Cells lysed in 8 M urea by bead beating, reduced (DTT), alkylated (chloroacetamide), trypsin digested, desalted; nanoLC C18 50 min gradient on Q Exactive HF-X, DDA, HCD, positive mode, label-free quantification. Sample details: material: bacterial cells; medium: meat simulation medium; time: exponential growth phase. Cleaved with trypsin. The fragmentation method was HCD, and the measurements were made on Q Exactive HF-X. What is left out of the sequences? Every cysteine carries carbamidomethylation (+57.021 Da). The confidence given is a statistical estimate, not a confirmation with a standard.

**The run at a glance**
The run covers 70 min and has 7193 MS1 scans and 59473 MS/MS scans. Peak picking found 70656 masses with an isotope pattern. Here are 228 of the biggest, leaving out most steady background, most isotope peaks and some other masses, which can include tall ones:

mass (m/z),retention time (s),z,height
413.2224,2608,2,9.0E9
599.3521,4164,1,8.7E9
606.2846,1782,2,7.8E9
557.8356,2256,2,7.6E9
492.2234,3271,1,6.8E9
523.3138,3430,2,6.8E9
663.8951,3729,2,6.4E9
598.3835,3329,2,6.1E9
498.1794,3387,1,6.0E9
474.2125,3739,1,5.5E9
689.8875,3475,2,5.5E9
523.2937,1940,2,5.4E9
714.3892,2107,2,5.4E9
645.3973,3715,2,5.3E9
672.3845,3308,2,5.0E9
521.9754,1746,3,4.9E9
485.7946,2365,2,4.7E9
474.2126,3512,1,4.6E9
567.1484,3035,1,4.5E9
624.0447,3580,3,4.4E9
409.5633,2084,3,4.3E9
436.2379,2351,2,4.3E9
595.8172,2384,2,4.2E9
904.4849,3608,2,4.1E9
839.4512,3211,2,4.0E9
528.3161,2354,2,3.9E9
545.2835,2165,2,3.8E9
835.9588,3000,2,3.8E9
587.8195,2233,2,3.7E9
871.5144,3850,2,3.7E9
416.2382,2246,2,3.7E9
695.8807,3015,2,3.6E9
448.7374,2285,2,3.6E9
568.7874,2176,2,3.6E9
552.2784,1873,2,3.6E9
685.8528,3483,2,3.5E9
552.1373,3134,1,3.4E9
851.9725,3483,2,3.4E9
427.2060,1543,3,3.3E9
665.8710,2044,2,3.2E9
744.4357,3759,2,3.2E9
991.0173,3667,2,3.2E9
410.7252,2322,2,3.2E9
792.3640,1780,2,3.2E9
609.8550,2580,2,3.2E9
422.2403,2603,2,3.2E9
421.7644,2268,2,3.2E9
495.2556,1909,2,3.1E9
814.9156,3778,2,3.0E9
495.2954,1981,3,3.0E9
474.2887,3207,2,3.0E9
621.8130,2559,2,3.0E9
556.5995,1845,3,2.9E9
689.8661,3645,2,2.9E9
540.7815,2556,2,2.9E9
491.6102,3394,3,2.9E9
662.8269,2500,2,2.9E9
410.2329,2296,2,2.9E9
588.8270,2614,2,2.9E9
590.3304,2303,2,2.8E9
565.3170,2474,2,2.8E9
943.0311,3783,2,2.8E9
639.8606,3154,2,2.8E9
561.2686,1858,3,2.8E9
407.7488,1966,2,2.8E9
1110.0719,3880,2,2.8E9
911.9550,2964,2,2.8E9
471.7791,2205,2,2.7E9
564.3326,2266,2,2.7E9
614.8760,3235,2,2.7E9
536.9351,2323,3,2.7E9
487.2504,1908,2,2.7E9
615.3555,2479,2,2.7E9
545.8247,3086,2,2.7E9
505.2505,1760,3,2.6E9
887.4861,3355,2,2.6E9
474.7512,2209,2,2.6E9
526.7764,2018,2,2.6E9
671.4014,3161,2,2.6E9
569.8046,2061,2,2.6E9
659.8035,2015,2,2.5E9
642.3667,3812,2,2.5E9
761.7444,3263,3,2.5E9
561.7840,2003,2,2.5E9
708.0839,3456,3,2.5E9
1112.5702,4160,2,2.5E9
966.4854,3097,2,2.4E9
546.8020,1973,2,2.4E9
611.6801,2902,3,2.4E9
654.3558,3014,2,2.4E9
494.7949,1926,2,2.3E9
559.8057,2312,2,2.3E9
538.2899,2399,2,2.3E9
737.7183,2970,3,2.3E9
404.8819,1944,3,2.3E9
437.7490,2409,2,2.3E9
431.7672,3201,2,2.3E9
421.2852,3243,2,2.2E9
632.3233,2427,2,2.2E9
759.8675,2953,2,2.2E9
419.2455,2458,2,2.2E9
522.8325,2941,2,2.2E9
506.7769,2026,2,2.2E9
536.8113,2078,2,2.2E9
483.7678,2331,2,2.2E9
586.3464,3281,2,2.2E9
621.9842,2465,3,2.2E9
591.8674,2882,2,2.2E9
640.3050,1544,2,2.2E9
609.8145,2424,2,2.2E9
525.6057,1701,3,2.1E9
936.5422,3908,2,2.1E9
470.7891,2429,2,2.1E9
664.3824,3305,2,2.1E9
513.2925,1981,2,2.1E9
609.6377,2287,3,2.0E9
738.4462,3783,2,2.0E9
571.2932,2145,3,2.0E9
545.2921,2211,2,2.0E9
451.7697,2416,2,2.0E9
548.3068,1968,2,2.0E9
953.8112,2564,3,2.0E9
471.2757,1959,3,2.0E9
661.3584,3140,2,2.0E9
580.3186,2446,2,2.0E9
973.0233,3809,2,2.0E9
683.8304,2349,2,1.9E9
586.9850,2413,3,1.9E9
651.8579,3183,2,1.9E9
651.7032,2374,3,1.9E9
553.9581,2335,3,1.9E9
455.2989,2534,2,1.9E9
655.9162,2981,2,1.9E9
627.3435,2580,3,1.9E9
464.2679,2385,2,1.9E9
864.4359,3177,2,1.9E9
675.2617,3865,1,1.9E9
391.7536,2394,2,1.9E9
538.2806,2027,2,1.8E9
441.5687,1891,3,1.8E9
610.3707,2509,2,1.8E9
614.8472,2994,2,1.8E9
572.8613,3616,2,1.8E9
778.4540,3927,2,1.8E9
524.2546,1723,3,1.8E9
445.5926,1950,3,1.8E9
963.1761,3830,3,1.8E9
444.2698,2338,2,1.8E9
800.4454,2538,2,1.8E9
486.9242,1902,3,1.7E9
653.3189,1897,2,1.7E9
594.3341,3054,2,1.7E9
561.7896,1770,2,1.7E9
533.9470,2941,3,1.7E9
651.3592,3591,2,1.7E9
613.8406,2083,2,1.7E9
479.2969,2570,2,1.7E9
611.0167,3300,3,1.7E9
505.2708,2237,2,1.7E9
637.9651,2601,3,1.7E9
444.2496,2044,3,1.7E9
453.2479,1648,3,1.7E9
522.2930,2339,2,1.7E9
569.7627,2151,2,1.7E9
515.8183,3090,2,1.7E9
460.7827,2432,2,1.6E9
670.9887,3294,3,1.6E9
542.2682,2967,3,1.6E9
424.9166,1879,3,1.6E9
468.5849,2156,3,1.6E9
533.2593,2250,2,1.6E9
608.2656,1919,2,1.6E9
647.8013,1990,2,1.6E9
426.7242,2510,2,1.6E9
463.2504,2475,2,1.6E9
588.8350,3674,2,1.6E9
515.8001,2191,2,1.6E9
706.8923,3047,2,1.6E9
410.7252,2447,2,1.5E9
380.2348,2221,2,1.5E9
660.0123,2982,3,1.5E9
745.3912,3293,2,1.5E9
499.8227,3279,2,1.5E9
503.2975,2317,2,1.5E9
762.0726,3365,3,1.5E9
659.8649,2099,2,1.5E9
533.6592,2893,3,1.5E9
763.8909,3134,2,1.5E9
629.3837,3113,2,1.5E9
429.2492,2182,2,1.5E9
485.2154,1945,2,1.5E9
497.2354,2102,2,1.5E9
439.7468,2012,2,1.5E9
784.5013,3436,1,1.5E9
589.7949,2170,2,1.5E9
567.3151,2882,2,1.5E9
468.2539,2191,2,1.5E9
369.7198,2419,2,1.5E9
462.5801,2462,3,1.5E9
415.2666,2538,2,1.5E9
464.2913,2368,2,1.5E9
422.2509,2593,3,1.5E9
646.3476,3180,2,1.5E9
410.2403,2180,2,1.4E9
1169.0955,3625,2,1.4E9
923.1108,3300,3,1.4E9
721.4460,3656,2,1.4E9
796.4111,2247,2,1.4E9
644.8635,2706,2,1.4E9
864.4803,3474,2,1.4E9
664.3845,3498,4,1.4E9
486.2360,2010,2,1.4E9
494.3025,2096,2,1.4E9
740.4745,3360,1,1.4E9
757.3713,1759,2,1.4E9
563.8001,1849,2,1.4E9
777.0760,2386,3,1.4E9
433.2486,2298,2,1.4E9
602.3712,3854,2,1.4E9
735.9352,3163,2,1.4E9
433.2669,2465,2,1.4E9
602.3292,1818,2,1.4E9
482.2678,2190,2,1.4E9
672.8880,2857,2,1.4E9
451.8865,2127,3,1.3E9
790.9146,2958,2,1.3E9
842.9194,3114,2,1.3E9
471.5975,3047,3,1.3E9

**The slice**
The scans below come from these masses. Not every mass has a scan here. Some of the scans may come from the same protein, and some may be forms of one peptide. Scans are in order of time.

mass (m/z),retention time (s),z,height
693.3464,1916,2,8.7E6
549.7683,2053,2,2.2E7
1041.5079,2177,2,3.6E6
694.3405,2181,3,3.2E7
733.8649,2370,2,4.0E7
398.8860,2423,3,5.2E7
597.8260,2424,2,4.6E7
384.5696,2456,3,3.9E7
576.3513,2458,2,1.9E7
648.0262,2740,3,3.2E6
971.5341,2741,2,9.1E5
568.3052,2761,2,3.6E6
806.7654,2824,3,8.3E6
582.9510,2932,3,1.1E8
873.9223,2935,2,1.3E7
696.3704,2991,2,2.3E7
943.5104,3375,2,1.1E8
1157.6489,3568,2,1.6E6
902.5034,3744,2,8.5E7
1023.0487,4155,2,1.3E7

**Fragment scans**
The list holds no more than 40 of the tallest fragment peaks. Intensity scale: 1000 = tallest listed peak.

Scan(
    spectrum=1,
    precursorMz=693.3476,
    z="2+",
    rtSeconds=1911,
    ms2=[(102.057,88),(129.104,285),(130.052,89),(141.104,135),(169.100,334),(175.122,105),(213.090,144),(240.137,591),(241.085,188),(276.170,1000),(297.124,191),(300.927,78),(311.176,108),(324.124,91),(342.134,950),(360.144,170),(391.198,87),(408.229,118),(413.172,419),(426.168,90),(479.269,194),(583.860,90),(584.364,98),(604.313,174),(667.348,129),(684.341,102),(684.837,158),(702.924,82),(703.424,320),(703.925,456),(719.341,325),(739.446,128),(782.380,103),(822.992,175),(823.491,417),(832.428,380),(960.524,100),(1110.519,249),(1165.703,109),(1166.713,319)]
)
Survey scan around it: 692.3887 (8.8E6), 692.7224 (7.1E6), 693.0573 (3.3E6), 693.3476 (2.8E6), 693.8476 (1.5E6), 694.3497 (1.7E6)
Candidate: [Gln->pyro-Glu]-QANEKLDNVDTR, probability 0.99
From: ORF6C domain-containing protein (CKN69_00810, A0A5F0N656)
Annotation: 102.057 (Imm-E), 175.122 (y1), 276.170 (y2), 297.124 (b3), 391.198 (y3), 426.168 (b4), 604.313 (y5), 667.348 (b6), 684.341 (p-H2O++), 684.837 (p-NH3++), 719.341 (y6), 782.380 (b7), 832.428 (y7), 960.524 (y8), 1110.519 (b10)

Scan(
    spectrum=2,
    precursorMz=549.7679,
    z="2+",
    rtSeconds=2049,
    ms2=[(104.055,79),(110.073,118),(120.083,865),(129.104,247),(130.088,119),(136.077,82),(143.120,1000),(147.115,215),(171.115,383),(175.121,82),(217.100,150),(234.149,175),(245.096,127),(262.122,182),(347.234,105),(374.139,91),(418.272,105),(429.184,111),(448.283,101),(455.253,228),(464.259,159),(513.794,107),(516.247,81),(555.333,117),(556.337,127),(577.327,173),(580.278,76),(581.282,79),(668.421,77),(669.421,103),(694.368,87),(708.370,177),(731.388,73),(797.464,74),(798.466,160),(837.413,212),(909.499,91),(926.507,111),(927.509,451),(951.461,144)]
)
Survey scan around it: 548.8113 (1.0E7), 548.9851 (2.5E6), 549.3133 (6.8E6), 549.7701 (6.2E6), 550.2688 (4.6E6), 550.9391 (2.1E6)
Candidate: FNEMETTVK, probability 0.99
From: ORF6C domain-containing protein (CKN69_00810, A0A5F0N656)
Annotation: 104.055 (Imm-M), 120.083 (Imm-F), 129.104 (y1-H2O), 130.088 (y1-NH3), 147.115 (y1), 245.096 (b2-NH3), 262.122 (b2), 347.234 (y3), 374.139 (b3-NH3), 448.283 (y4), 577.327 (y5), 708.370 (y6), 837.413 (y7), 951.461 (y8)

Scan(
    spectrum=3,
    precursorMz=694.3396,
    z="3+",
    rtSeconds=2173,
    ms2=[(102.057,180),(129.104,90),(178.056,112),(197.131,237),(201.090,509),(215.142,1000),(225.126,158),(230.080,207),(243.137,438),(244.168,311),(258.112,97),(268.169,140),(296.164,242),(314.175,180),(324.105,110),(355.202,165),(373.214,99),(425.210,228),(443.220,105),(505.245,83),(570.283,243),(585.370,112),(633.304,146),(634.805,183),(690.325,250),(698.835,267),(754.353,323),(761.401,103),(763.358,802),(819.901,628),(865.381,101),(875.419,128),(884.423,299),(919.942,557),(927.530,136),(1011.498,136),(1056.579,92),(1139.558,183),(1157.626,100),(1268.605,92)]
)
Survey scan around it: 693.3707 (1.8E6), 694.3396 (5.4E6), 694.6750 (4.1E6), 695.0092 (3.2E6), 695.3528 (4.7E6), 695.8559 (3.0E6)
Candidate: ELAEIEQEGASYKQENSR, probability 0.99
From: Chaperone protein ClpB (clpB, A0A5F0MCG8)
Annotation: 102.057 (a1), 201.090 (int. AE), 215.142 (a2), 225.126 (b2-H2O), 243.137 (b2), 258.112 (int. EQ), 296.164 (b3-H2O), 314.175 (b3), 425.210 (b4-H2O), 443.220 (b4), 505.245 (y4), 570.283 (y10++), 633.304 (y5), 634.805 (y11++), 690.325 (y12-NH3++), 698.835 (y12++), 754.353 (y13-H2O++), 761.401 (y6), 763.358 (y13++), 819.901 (y14++), 875.419 (y15-H2O++), 884.423 (y15++), 919.942 (y16++), 1011.498 (y8), 1139.558 (y10), 1268.605 (y11)

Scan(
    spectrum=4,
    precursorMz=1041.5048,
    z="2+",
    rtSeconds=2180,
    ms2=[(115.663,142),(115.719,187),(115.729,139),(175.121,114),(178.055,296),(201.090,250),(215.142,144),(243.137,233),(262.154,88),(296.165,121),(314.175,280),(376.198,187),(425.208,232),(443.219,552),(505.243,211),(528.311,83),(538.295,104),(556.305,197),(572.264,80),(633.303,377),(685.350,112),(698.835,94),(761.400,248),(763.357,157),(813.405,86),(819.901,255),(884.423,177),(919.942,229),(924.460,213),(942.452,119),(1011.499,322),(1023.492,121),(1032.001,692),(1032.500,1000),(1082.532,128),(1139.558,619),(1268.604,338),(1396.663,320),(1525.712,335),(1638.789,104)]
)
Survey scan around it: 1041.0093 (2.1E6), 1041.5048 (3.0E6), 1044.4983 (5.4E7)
Candidate: ELAEIEQEGASYKQENSR selected as M+1, probability 0.99
From: Chaperone protein ClpB (clpB, A0A5F0MCG8)
Annotation: 175.121 (y1), 201.090 (int. AE), 215.142 (a2), 243.137 (b2), 262.154 (y2), 296.165 (b3-H2O), 314.175 (b3), 376.198 (y3), 425.208 (b4-H2O), 443.219 (b4), 505.243 (y4), 528.311 (a5), 538.295 (b5-H2O), 556.305 (b5), 633.303 (y5), 685.350 (b6), 698.835 (y12++), 761.400 (y6), 763.357 (y13++), 813.405 (b7), 819.901 (y14++), 884.423 (y15++), 919.942 (y16++), 924.460 (y7), 942.452 (b8), 1011.499 (y8), 1032.001 (p-H2O++), 1032.500 (p-NH3++), 1082.532 (y9), 1139.558 (y10), 1268.604 (y11), 1396.663 (y12), 1525.712 (y13), 1638.789 (y14)

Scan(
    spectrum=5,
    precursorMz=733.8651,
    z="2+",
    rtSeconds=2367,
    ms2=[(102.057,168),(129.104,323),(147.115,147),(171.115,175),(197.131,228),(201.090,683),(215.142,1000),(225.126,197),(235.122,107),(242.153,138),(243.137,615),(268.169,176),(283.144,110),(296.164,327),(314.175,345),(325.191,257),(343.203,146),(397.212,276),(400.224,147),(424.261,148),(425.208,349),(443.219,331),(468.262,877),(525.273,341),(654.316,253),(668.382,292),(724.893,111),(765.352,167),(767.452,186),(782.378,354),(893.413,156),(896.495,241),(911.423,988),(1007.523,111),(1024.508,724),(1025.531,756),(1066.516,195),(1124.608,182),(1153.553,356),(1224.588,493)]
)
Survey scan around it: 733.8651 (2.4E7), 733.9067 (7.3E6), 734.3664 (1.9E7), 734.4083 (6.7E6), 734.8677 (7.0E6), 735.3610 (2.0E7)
Relative to scan 3, the neutral mass is about 614.28 Da lighter. Recurring here: that scan's b2, b3 and b4. Moved by the same mass: scan 3's y6 to 147.115 (y1 here), y8 to 397.212 (y3 here), y10 to 525.273 (y5 here), y11 to 654.316 (y6 here).
Candidate: ELAEIEQEGASYK, probability 0.99
From: Chaperone protein ClpB (clpB, A0A5F0MCG8)
Annotation: 102.057 (a1), 129.104 (y1-H2O), 147.115 (y1), 201.090 (int. AE), 215.142 (a2), 225.126 (b2-H2O), 243.137 (b2), 296.164 (b3-H2O), 314.175 (b3), 397.212 (y3), 425.208 (b4-H2O), 443.219 (b4), 525.273 (y5), 654.316 (y6), 765.352 (y7-NH3), 782.378 (y7), 893.413 (y8-H2O), 911.423 (y8), 1024.508 (y9), 1153.553 (y10), 1224.588 (y11)

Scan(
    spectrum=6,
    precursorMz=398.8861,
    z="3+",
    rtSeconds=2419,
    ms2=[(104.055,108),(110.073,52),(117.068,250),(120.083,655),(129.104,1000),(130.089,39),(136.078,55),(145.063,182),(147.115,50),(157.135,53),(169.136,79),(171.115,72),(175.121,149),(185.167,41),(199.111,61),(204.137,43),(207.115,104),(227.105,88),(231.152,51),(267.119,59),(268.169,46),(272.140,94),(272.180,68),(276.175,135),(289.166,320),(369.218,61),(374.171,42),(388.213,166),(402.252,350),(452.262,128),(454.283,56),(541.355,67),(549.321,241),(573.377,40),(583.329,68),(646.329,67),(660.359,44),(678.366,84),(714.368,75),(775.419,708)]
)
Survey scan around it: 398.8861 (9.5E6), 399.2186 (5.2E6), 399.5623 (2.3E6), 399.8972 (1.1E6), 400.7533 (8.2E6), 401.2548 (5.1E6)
Candidate: GSFKPEFLNR, probability 0.99
From: Chaperone protein ClpB (clpB, A0A5F0MCG8)
Annotation: 117.068 (a2), 120.083 (Imm-F), 145.063 (b2), 175.121 (y1), 199.111 (int. PE-CO), 227.105 (int. PE), 272.140 (y2-NH3), 276.175 (int. FK), 289.166 (y2), 388.213 (y6++), 402.252 (y3), 452.262 (y7++), 549.321 (y4), 646.329 (b6), 660.359 (y5-H2O), 678.366 (y5), 775.419 (y6)

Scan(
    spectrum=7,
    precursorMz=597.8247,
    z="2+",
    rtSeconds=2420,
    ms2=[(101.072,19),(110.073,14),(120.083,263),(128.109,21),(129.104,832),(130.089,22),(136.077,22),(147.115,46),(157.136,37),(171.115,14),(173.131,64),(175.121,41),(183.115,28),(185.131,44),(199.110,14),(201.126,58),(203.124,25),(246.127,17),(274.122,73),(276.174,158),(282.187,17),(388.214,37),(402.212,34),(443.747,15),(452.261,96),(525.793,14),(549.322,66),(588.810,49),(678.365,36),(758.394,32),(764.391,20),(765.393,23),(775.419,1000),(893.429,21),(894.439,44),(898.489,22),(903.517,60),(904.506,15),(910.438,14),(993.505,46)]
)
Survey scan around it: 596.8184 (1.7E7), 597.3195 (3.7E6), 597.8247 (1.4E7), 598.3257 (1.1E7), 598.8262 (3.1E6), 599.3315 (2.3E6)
The same neutral mass as scan 6, in a different charge state and at about the same time. The peaks in common include that scan's y1, y4, y5, y6, y6++ and y7++.
Candidate: GSFKPEFLNR, probability 0.99
From: Chaperone protein ClpB (clpB, A0A5F0MCG8)
Annotation: 120.083 (Imm-F), 175.121 (y1), 274.122 (b3-H2O), 276.174 (int. FK), 388.214 (y6++), 443.747 (y7-NH3++), 452.261 (y7++), 525.793 (y8++), 549.322 (y4), 678.365 (y5), 758.394 (y6-NH3), 775.419 (y6), 903.517 (y7)

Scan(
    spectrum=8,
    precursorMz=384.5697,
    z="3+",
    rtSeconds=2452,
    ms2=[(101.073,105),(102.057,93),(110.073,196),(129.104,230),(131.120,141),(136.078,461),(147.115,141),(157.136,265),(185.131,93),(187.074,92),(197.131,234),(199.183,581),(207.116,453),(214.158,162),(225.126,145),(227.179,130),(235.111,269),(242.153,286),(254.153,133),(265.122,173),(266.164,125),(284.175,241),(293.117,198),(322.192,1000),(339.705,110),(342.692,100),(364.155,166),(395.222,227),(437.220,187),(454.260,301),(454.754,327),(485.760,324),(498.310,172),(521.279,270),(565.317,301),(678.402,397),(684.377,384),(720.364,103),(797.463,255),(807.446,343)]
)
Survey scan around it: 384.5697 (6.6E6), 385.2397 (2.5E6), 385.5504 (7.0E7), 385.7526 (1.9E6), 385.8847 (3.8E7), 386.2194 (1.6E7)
Candidate: LLQLGETLHK, probability 0.99
From: Chaperone protein ClpB (clpB, A0A5F0MCG8)
Annotation: 101.073 (Imm-Q), 102.057 (Imm-E), 110.073 (Imm-H), 129.104 (y1-H2O), 147.115 (y1), 199.183 (a2), 227.179 (b2), 266.164 (y2-H2O), 284.175 (y2), 342.692 (y6++), 454.260 (y8-H2O++), 454.754 (y8-NH3++), 498.310 (y4), 684.377 (y6), 797.463 (y7)
Probable second peptide in the scan: LAYEIKDFR [z=3] - 185.131 (b2), 322.192 (y2), 437.220 (y3), 565.317 (y4), 678.402 (y5), 807.446 (y6)

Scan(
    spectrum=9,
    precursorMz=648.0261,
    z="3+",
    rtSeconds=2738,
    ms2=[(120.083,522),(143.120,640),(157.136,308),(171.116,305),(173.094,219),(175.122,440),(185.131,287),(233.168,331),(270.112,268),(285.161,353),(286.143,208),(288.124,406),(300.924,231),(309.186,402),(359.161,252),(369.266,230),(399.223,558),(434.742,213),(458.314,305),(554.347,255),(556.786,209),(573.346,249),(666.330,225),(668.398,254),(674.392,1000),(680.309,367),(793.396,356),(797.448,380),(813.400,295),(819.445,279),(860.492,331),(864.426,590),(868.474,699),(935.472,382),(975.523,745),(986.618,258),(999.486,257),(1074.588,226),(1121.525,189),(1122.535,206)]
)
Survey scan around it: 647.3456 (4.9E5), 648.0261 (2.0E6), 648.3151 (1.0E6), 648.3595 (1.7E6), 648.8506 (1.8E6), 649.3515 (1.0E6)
Candidate: RVIGQNEAVDSVTDAVIR, probability 0.99
From: Chaperone protein ClpB (clpB, A0A5F0MCG8)
Annotation: 120.083 (b2-NH3++), 175.122 (y1), 270.112 (int. TDA-H2O), 286.143 (int. AVD), 288.124 (int. TDA), 369.266 (b3), 399.223 (b7++), 434.742 (b8++), 458.314 (y4), 554.347 (b5), 573.346 (y5), 668.398 (b6), 674.392 (y6), 860.492 (y8), 868.474 (b8), 975.523 (y9), 1074.588 (y10)

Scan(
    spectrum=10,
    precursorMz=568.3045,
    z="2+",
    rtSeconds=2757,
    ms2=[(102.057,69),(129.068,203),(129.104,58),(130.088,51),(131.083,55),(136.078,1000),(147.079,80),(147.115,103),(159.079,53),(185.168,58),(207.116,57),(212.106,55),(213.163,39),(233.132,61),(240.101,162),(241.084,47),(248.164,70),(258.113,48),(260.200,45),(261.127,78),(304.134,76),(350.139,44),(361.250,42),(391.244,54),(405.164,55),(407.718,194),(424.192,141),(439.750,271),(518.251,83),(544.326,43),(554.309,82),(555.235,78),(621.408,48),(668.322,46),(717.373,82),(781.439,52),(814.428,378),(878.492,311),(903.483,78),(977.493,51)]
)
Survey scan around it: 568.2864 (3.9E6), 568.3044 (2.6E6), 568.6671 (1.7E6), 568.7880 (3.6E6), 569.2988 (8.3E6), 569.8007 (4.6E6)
Candidate: EQPCFLLTK, probability 0.99
From: ORF6C domain-containing protein (CKN69_00810, A0A5F0N656)
Annotation: 102.057 (a1), 129.104 (y1-H2O), 130.088 (y1-NH3), 147.115 (y1), 240.101 (b2-H2O), 241.084 (b2-NH3), 248.164 (y2), 258.113 (b2), 361.250 (y3), 405.164 (int. PCF), 439.750 (y7++), 518.251 (int. PCFL), 621.408 (y5), 781.439 (y6), 878.492 (y7)
Probable second peptide in the scan: GTYPYYMLK [z=2] - 159.079 (b2), 260.200 (y2), 391.244 (y3), 554.309 (y4), 717.373 (y5), 814.428 (y6), 977.493 (y7)

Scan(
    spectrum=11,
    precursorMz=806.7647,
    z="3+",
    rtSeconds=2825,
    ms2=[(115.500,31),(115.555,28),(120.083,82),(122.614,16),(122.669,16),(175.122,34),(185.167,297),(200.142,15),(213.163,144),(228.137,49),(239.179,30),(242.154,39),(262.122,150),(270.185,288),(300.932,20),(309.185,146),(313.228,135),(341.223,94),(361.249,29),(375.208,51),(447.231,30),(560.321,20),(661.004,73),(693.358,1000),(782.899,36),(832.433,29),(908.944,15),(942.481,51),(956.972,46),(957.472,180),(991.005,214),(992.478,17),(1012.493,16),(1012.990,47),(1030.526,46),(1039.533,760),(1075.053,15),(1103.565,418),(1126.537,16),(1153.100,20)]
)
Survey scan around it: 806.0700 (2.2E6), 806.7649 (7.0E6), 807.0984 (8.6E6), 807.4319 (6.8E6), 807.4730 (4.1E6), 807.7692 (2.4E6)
Candidate: LVGAPPGYVGYEEGGQLTEAVRR, probability 0.90
From: Chaperone protein ClpB (clpB, A0A5F0MCG8)
Annotation: 175.122 (y1), 185.167 (a2), 213.163 (b2), 228.137 (int. VGA), 242.154 (int. QL), 270.185 (b3), 313.228 (a4), 341.223 (b4), 782.899 (y14++), 832.433 (y15++), 942.481 (y17++), 991.005 (y18++), 1030.526 (y19-H2O++), 1039.533 (y19++), 1075.053 (y20++), 1103.565 (y21++), 1153.100 (y22++)

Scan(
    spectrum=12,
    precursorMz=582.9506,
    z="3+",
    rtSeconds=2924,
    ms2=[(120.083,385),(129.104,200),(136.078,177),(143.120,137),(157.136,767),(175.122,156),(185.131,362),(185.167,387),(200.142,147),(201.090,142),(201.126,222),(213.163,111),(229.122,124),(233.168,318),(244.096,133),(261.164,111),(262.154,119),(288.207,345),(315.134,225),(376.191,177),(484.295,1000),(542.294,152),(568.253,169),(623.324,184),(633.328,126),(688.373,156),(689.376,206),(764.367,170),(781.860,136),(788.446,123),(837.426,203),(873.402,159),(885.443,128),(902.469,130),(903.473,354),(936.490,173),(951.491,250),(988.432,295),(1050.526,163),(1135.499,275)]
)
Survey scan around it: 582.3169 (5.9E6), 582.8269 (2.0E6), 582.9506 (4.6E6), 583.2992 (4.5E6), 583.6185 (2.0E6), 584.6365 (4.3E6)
Candidate: ALAENLFDSEDHMVR, probability 0.90
From: Chaperone protein ClpB (clpB, A0A5F0MCG8)
Annotation: 120.083 (Imm-F), 157.136 (a2), 175.122 (y1), 185.131 (b2), 315.134 (int. AEN), 376.191 (int. LFD), 542.294 (y4), 568.253 (y9++), 781.860 (y13++), 873.402 (y7), 988.432 (y8), 1135.499 (y9)

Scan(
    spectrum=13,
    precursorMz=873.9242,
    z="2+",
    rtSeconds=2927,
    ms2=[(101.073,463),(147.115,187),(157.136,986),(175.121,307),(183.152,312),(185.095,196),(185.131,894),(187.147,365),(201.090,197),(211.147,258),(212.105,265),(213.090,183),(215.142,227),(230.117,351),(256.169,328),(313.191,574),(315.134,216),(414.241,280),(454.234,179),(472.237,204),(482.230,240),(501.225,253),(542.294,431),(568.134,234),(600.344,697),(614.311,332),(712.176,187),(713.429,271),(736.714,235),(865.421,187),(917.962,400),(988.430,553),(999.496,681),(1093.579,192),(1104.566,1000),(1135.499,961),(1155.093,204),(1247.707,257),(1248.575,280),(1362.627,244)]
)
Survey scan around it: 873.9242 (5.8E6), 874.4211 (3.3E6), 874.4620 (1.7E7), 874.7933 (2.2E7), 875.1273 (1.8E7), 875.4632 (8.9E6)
Same neutral mass as scan 12, in a different charge state and at about the same time. Recurring here: scan 12's b2, y1, y4, y8 and y9.
Candidate: ALAENLFDSEDHMVR, probability 0.99
From: Chaperone protein ClpB (clpB, A0A5F0MCG8)
Annotation: 157.136 (a2), 175.121 (y1), 185.131 (b2), 256.169 (b3), 315.134 (int. AEN), 482.230 (b5-NH3), 542.294 (y4), 988.430 (y8), 1135.499 (y9), 1248.575 (y10), 1362.627 (y11)

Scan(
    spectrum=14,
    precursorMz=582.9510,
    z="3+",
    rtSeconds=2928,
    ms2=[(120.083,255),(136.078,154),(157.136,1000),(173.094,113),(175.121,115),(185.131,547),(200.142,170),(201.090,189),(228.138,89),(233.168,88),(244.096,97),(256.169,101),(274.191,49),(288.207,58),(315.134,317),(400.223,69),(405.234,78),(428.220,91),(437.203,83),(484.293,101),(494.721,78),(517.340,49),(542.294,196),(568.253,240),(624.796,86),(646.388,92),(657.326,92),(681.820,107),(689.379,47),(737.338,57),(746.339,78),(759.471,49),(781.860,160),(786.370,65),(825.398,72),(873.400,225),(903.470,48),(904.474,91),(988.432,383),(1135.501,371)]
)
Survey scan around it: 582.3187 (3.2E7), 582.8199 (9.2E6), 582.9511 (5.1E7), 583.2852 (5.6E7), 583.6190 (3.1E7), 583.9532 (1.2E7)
Same precursor as scan 12 and at about the same time. The peaks in common include that scan's b2, y1, y4, y7, y8, y9, y9++ and y13++.
Candidate: ALAENLFDSEDHMVR, probability 0.99
From: Chaperone protein ClpB (clpB, A0A5F0MCG8)
Annotation: 120.083 (Imm-F), 157.136 (a2), 173.094 (int. AE-CO), 175.121 (y1), 185.131 (b2), 200.142 (int. NL-CO), 201.090 (int. AE), 228.138 (int. NL), 244.096 (int. EN), 256.169 (b3), 274.191 (y2), 315.134 (int. AEN), 405.234 (y3), 428.220 (int. LAEN), 437.203 (y7++), 494.721 (y8++), 542.294 (y4), 568.253 (y9++), 624.796 (y10++), 657.326 (y5), 681.820 (y11++), 737.338 (y12-H2O++), 746.339 (y12++), 781.860 (y13++), 786.370 (y6), 873.400 (y7), 988.432 (y8), 1135.501 (y9)

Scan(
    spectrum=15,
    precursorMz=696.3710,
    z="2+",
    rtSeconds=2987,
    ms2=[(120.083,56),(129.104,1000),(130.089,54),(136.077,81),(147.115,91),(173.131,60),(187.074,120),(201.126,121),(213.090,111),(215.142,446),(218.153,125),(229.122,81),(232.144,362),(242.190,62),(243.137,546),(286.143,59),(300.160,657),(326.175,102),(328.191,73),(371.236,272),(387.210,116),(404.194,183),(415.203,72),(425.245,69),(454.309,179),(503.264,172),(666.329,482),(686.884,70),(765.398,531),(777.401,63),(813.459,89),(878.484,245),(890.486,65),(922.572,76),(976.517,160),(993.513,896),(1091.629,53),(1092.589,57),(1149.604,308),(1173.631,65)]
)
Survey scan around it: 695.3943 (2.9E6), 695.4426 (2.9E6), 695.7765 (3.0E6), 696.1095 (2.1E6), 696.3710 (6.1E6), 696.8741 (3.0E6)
Candidate: [Acetyl]-VTVGDIVKSM[Oxidation]ER, probability 0.65; [Acetyl]-VTGVDIVKSM[Oxidation]ER, probability 0.25
From: GTP cyclohydrolase 1 type 2 homolog (BTBSAS_230030, A0A2X0Q454, Brochothrix thermosphacta), if the peptide is right
Annotation (top candidate): 173.131 (int. TV-CO), 201.126 (int. TV), 215.142 (a2), 229.122 (int. DI), 243.137 (b2), 286.143 (int. GDI), 328.191 (int. DIV), 666.329 (y5), 765.398 (y6), 878.484 (y7), 993.513 (y8), 1149.604 (y10)

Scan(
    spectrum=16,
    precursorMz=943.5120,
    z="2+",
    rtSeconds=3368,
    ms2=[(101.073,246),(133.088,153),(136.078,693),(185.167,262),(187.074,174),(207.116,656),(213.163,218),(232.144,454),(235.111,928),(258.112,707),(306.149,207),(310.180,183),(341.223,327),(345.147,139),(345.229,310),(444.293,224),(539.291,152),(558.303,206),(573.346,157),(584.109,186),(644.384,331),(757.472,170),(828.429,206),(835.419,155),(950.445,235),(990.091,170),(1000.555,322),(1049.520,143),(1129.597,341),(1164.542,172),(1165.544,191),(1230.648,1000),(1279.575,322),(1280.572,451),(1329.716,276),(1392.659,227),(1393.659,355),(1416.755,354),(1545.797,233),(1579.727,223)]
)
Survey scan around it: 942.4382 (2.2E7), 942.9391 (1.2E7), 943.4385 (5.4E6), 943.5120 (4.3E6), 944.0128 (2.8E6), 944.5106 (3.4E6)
Candidate: LVQESVTENEIAEVIGR, probability 0.99
From: Chaperone protein ClpB (clpB, A0A5F0MCG8)
Annotation: 101.073 (Imm-Q), 185.167 (a2), 213.163 (b2), 232.144 (y2), 258.112 (int. QE), 341.223 (b3), 345.147 (int. QES), 345.229 (y3), 444.293 (y4), 539.291 (b5-H2O), 573.346 (y5), 644.384 (y6), 757.472 (y7), 828.429 (y15-H2O++), 1000.555 (y9), 1129.597 (y10), 1230.648 (y11), 1329.716 (y12), 1416.755 (y13), 1545.797 (y14)

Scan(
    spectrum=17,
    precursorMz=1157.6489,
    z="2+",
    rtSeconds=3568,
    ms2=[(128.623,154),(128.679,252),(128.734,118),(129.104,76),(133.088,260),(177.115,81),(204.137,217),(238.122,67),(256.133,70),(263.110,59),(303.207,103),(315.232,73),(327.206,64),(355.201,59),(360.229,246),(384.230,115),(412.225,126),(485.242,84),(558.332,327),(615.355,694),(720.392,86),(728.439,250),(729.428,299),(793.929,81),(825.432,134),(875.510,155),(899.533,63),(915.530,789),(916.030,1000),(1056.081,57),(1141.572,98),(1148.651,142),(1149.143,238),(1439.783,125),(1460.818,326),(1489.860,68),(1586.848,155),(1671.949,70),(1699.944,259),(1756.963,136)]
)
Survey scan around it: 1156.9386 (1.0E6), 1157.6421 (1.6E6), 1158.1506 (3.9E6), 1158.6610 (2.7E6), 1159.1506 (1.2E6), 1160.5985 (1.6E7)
Candidate: AGLQDPSRPLGSFLFLGPTGVGK, probability 0.90
From: Chaperone protein ClpB (clpB, A0A5F0MCG8)
Annotation: 129.104 (y1-H2O), 204.137 (y2), 238.122 (int. GPT-H2O), 256.133 (int. GPT), 303.207 (y3), 355.201 (int. PLGS), 360.229 (y4), 412.225 (int. PTGVG), 485.242 (b5), 558.332 (y6), 615.355 (y7), 720.392 (b14++), 728.439 (y8), 793.929 (b15++), 825.432 (b8), 875.510 (y9), 915.530 (y18++), 916.030 (y18++ isotope), 1056.081 (b21++), 1148.651 (p-H2O++), 1149.143 (p-NH3++), 1439.783 (b14), 1489.860 (y15), 1586.848 (b15), 1671.949 (a16), 1699.944 (b16), 1756.963 (b17)

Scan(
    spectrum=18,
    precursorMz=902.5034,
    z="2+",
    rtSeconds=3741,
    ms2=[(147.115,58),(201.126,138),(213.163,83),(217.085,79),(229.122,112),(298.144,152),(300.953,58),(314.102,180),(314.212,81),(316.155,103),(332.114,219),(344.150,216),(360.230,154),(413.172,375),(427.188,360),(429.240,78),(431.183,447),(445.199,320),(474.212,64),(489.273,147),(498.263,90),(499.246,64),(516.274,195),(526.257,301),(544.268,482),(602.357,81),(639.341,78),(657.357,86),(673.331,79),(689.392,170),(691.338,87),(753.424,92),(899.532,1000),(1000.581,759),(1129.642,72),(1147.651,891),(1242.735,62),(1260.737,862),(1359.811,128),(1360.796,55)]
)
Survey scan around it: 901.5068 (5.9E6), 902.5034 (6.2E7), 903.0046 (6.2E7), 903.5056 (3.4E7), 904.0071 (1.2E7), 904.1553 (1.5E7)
Candidate: IDDTVLFTPLSLENVK, probability 0.99
From: Chaperone protein ClpB (clpB, A0A5F0MCG8)
Annotation: 147.115 (y1), 201.126 (a2), 213.163 (int. VL), 217.085 (int. DT), 229.122 (b2), 314.102 (int. DDT-H2O), 314.212 (int. TVL), 316.155 (a3), 332.114 (int. DDT), 344.150 (b3), 360.230 (y3), 427.188 (b4-H2O), 429.240 (int. DTVL), 431.183 (int. DDTV), 445.199 (b4), 489.273 (y4), 516.274 (a5), 526.257 (b5-H2O), 544.268 (b5), 602.357 (y5), 639.341 (b6-H2O), 657.357 (b6), 689.392 (y6), 899.532 (y8), 1000.581 (y9), 1129.642 (y10-H2O), 1147.651 (y10), 1242.735 (y11-H2O), 1260.737 (y11), 1359.811 (y12)

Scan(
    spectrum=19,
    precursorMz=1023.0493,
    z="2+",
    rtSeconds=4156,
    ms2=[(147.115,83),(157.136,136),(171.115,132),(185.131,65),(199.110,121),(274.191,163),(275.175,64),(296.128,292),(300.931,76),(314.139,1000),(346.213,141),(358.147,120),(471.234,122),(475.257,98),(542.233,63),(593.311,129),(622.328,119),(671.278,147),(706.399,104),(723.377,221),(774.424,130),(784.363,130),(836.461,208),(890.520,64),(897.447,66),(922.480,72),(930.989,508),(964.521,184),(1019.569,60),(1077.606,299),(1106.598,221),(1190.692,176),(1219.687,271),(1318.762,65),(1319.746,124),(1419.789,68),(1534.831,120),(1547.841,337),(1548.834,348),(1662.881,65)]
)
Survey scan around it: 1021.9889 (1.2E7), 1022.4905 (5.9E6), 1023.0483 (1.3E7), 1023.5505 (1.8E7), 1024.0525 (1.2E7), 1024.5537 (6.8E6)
Candidate: ALPTDPMEILQLTFEAQK, probability 0.99
From: ORF6C domain-containing protein (CKN69_00810, A0A5F0N656)
Annotation: 147.115 (y1), 157.136 (a2), 171.115 (int. PT-CO), 185.131 (b2), 199.110 (int. PT), 275.175 (y2), 296.128 (int. PTD-H2O), 314.139 (int. PTD), 346.213 (y3), 358.147 (int. PME), 471.234 (int. PMEI), 475.257 (y4), 542.233 (int. PTDPM), 622.328 (y5), 671.278 (int. PTDPME), 723.377 (y6), 774.424 (y13++), 836.461 (y7), 922.480 (y16-NH3++), 930.989 (y16++), 964.521 (y8), 1077.606 (y9), 1190.692 (y10), 1319.746 (y11), 1547.841 (y13), 1548.834 (y13 isotope)

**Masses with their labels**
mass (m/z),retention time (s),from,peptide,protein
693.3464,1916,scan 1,[Gln->pyro-Glu]-QANEKLDNVDTR,ORF6C domain-containing protein (A0A5F0N656)
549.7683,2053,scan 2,FNEMETTVK,ORF6C domain-containing protein (A0A5F0N656)
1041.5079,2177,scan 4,ELAEIEQEGASYKQENSR selected as M+1,clpB
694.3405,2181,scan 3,ELAEIEQEGASYKQENSR,clpB
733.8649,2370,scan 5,ELAEIEQEGASYK,clpB
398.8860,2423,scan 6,GSFKPEFLNR,clpB
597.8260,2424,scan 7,GSFKPEFLNR,clpB
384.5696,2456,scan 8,LLQLGETLHK,clpB
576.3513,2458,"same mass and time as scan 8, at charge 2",LLQLGETLHK,clpB
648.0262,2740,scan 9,RVIGQNEAVDSVTDAVIR,clpB
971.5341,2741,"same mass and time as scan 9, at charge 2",RVIGQNEAVDSVTDAVIR,clpB
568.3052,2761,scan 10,EQPCFLLTK,ORF6C domain-containing protein (A0A5F0N656)
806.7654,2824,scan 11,LVGAPPGYVGYEEGGQLTEAVRR,clpB
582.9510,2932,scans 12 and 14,ALAENLFDSEDHMVR,clpB
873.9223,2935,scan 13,ALAENLFDSEDHMVR,clpB
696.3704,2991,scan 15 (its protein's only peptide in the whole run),[Acetyl]-VTVGDIVKSM[Oxidation]ER (uncertain),"GTP cyclohydrolase 1 type 2 homolog (A0A2X0Q454), if the peptide is right (rests on one peptide)"
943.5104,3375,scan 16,LVQESVTENEIAEVIGR,clpB
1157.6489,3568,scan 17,AGLQDPSRPLGSFLFLGPTGVGK,clpB
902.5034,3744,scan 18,IDDTVLFTPLSLENVK,clpB
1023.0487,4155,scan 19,ALPTDPMEILQLTFEAQK,ORF6C domain-containing protein (A0A5F0N656)

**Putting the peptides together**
- Scans 1, 2, 10 and 19: 4 peptides of ORF6C domain-containing protein (CKN69_00810, A0A5F0N656). These scans cover residues 59-67, 93-101 and 104-133 of its 235 residues.
- Scans 3, 4, 5, 6, 7, 8, 9, 11, 12, 13, 14, 16, 17 and 18: 10 peptides of Chaperone protein ClpB (clpB, A0A5F0MCG8). These scans cover residues 514-548, 565-592, 595-617, 623-637, 652-674 and 755-780 of its 877 residues.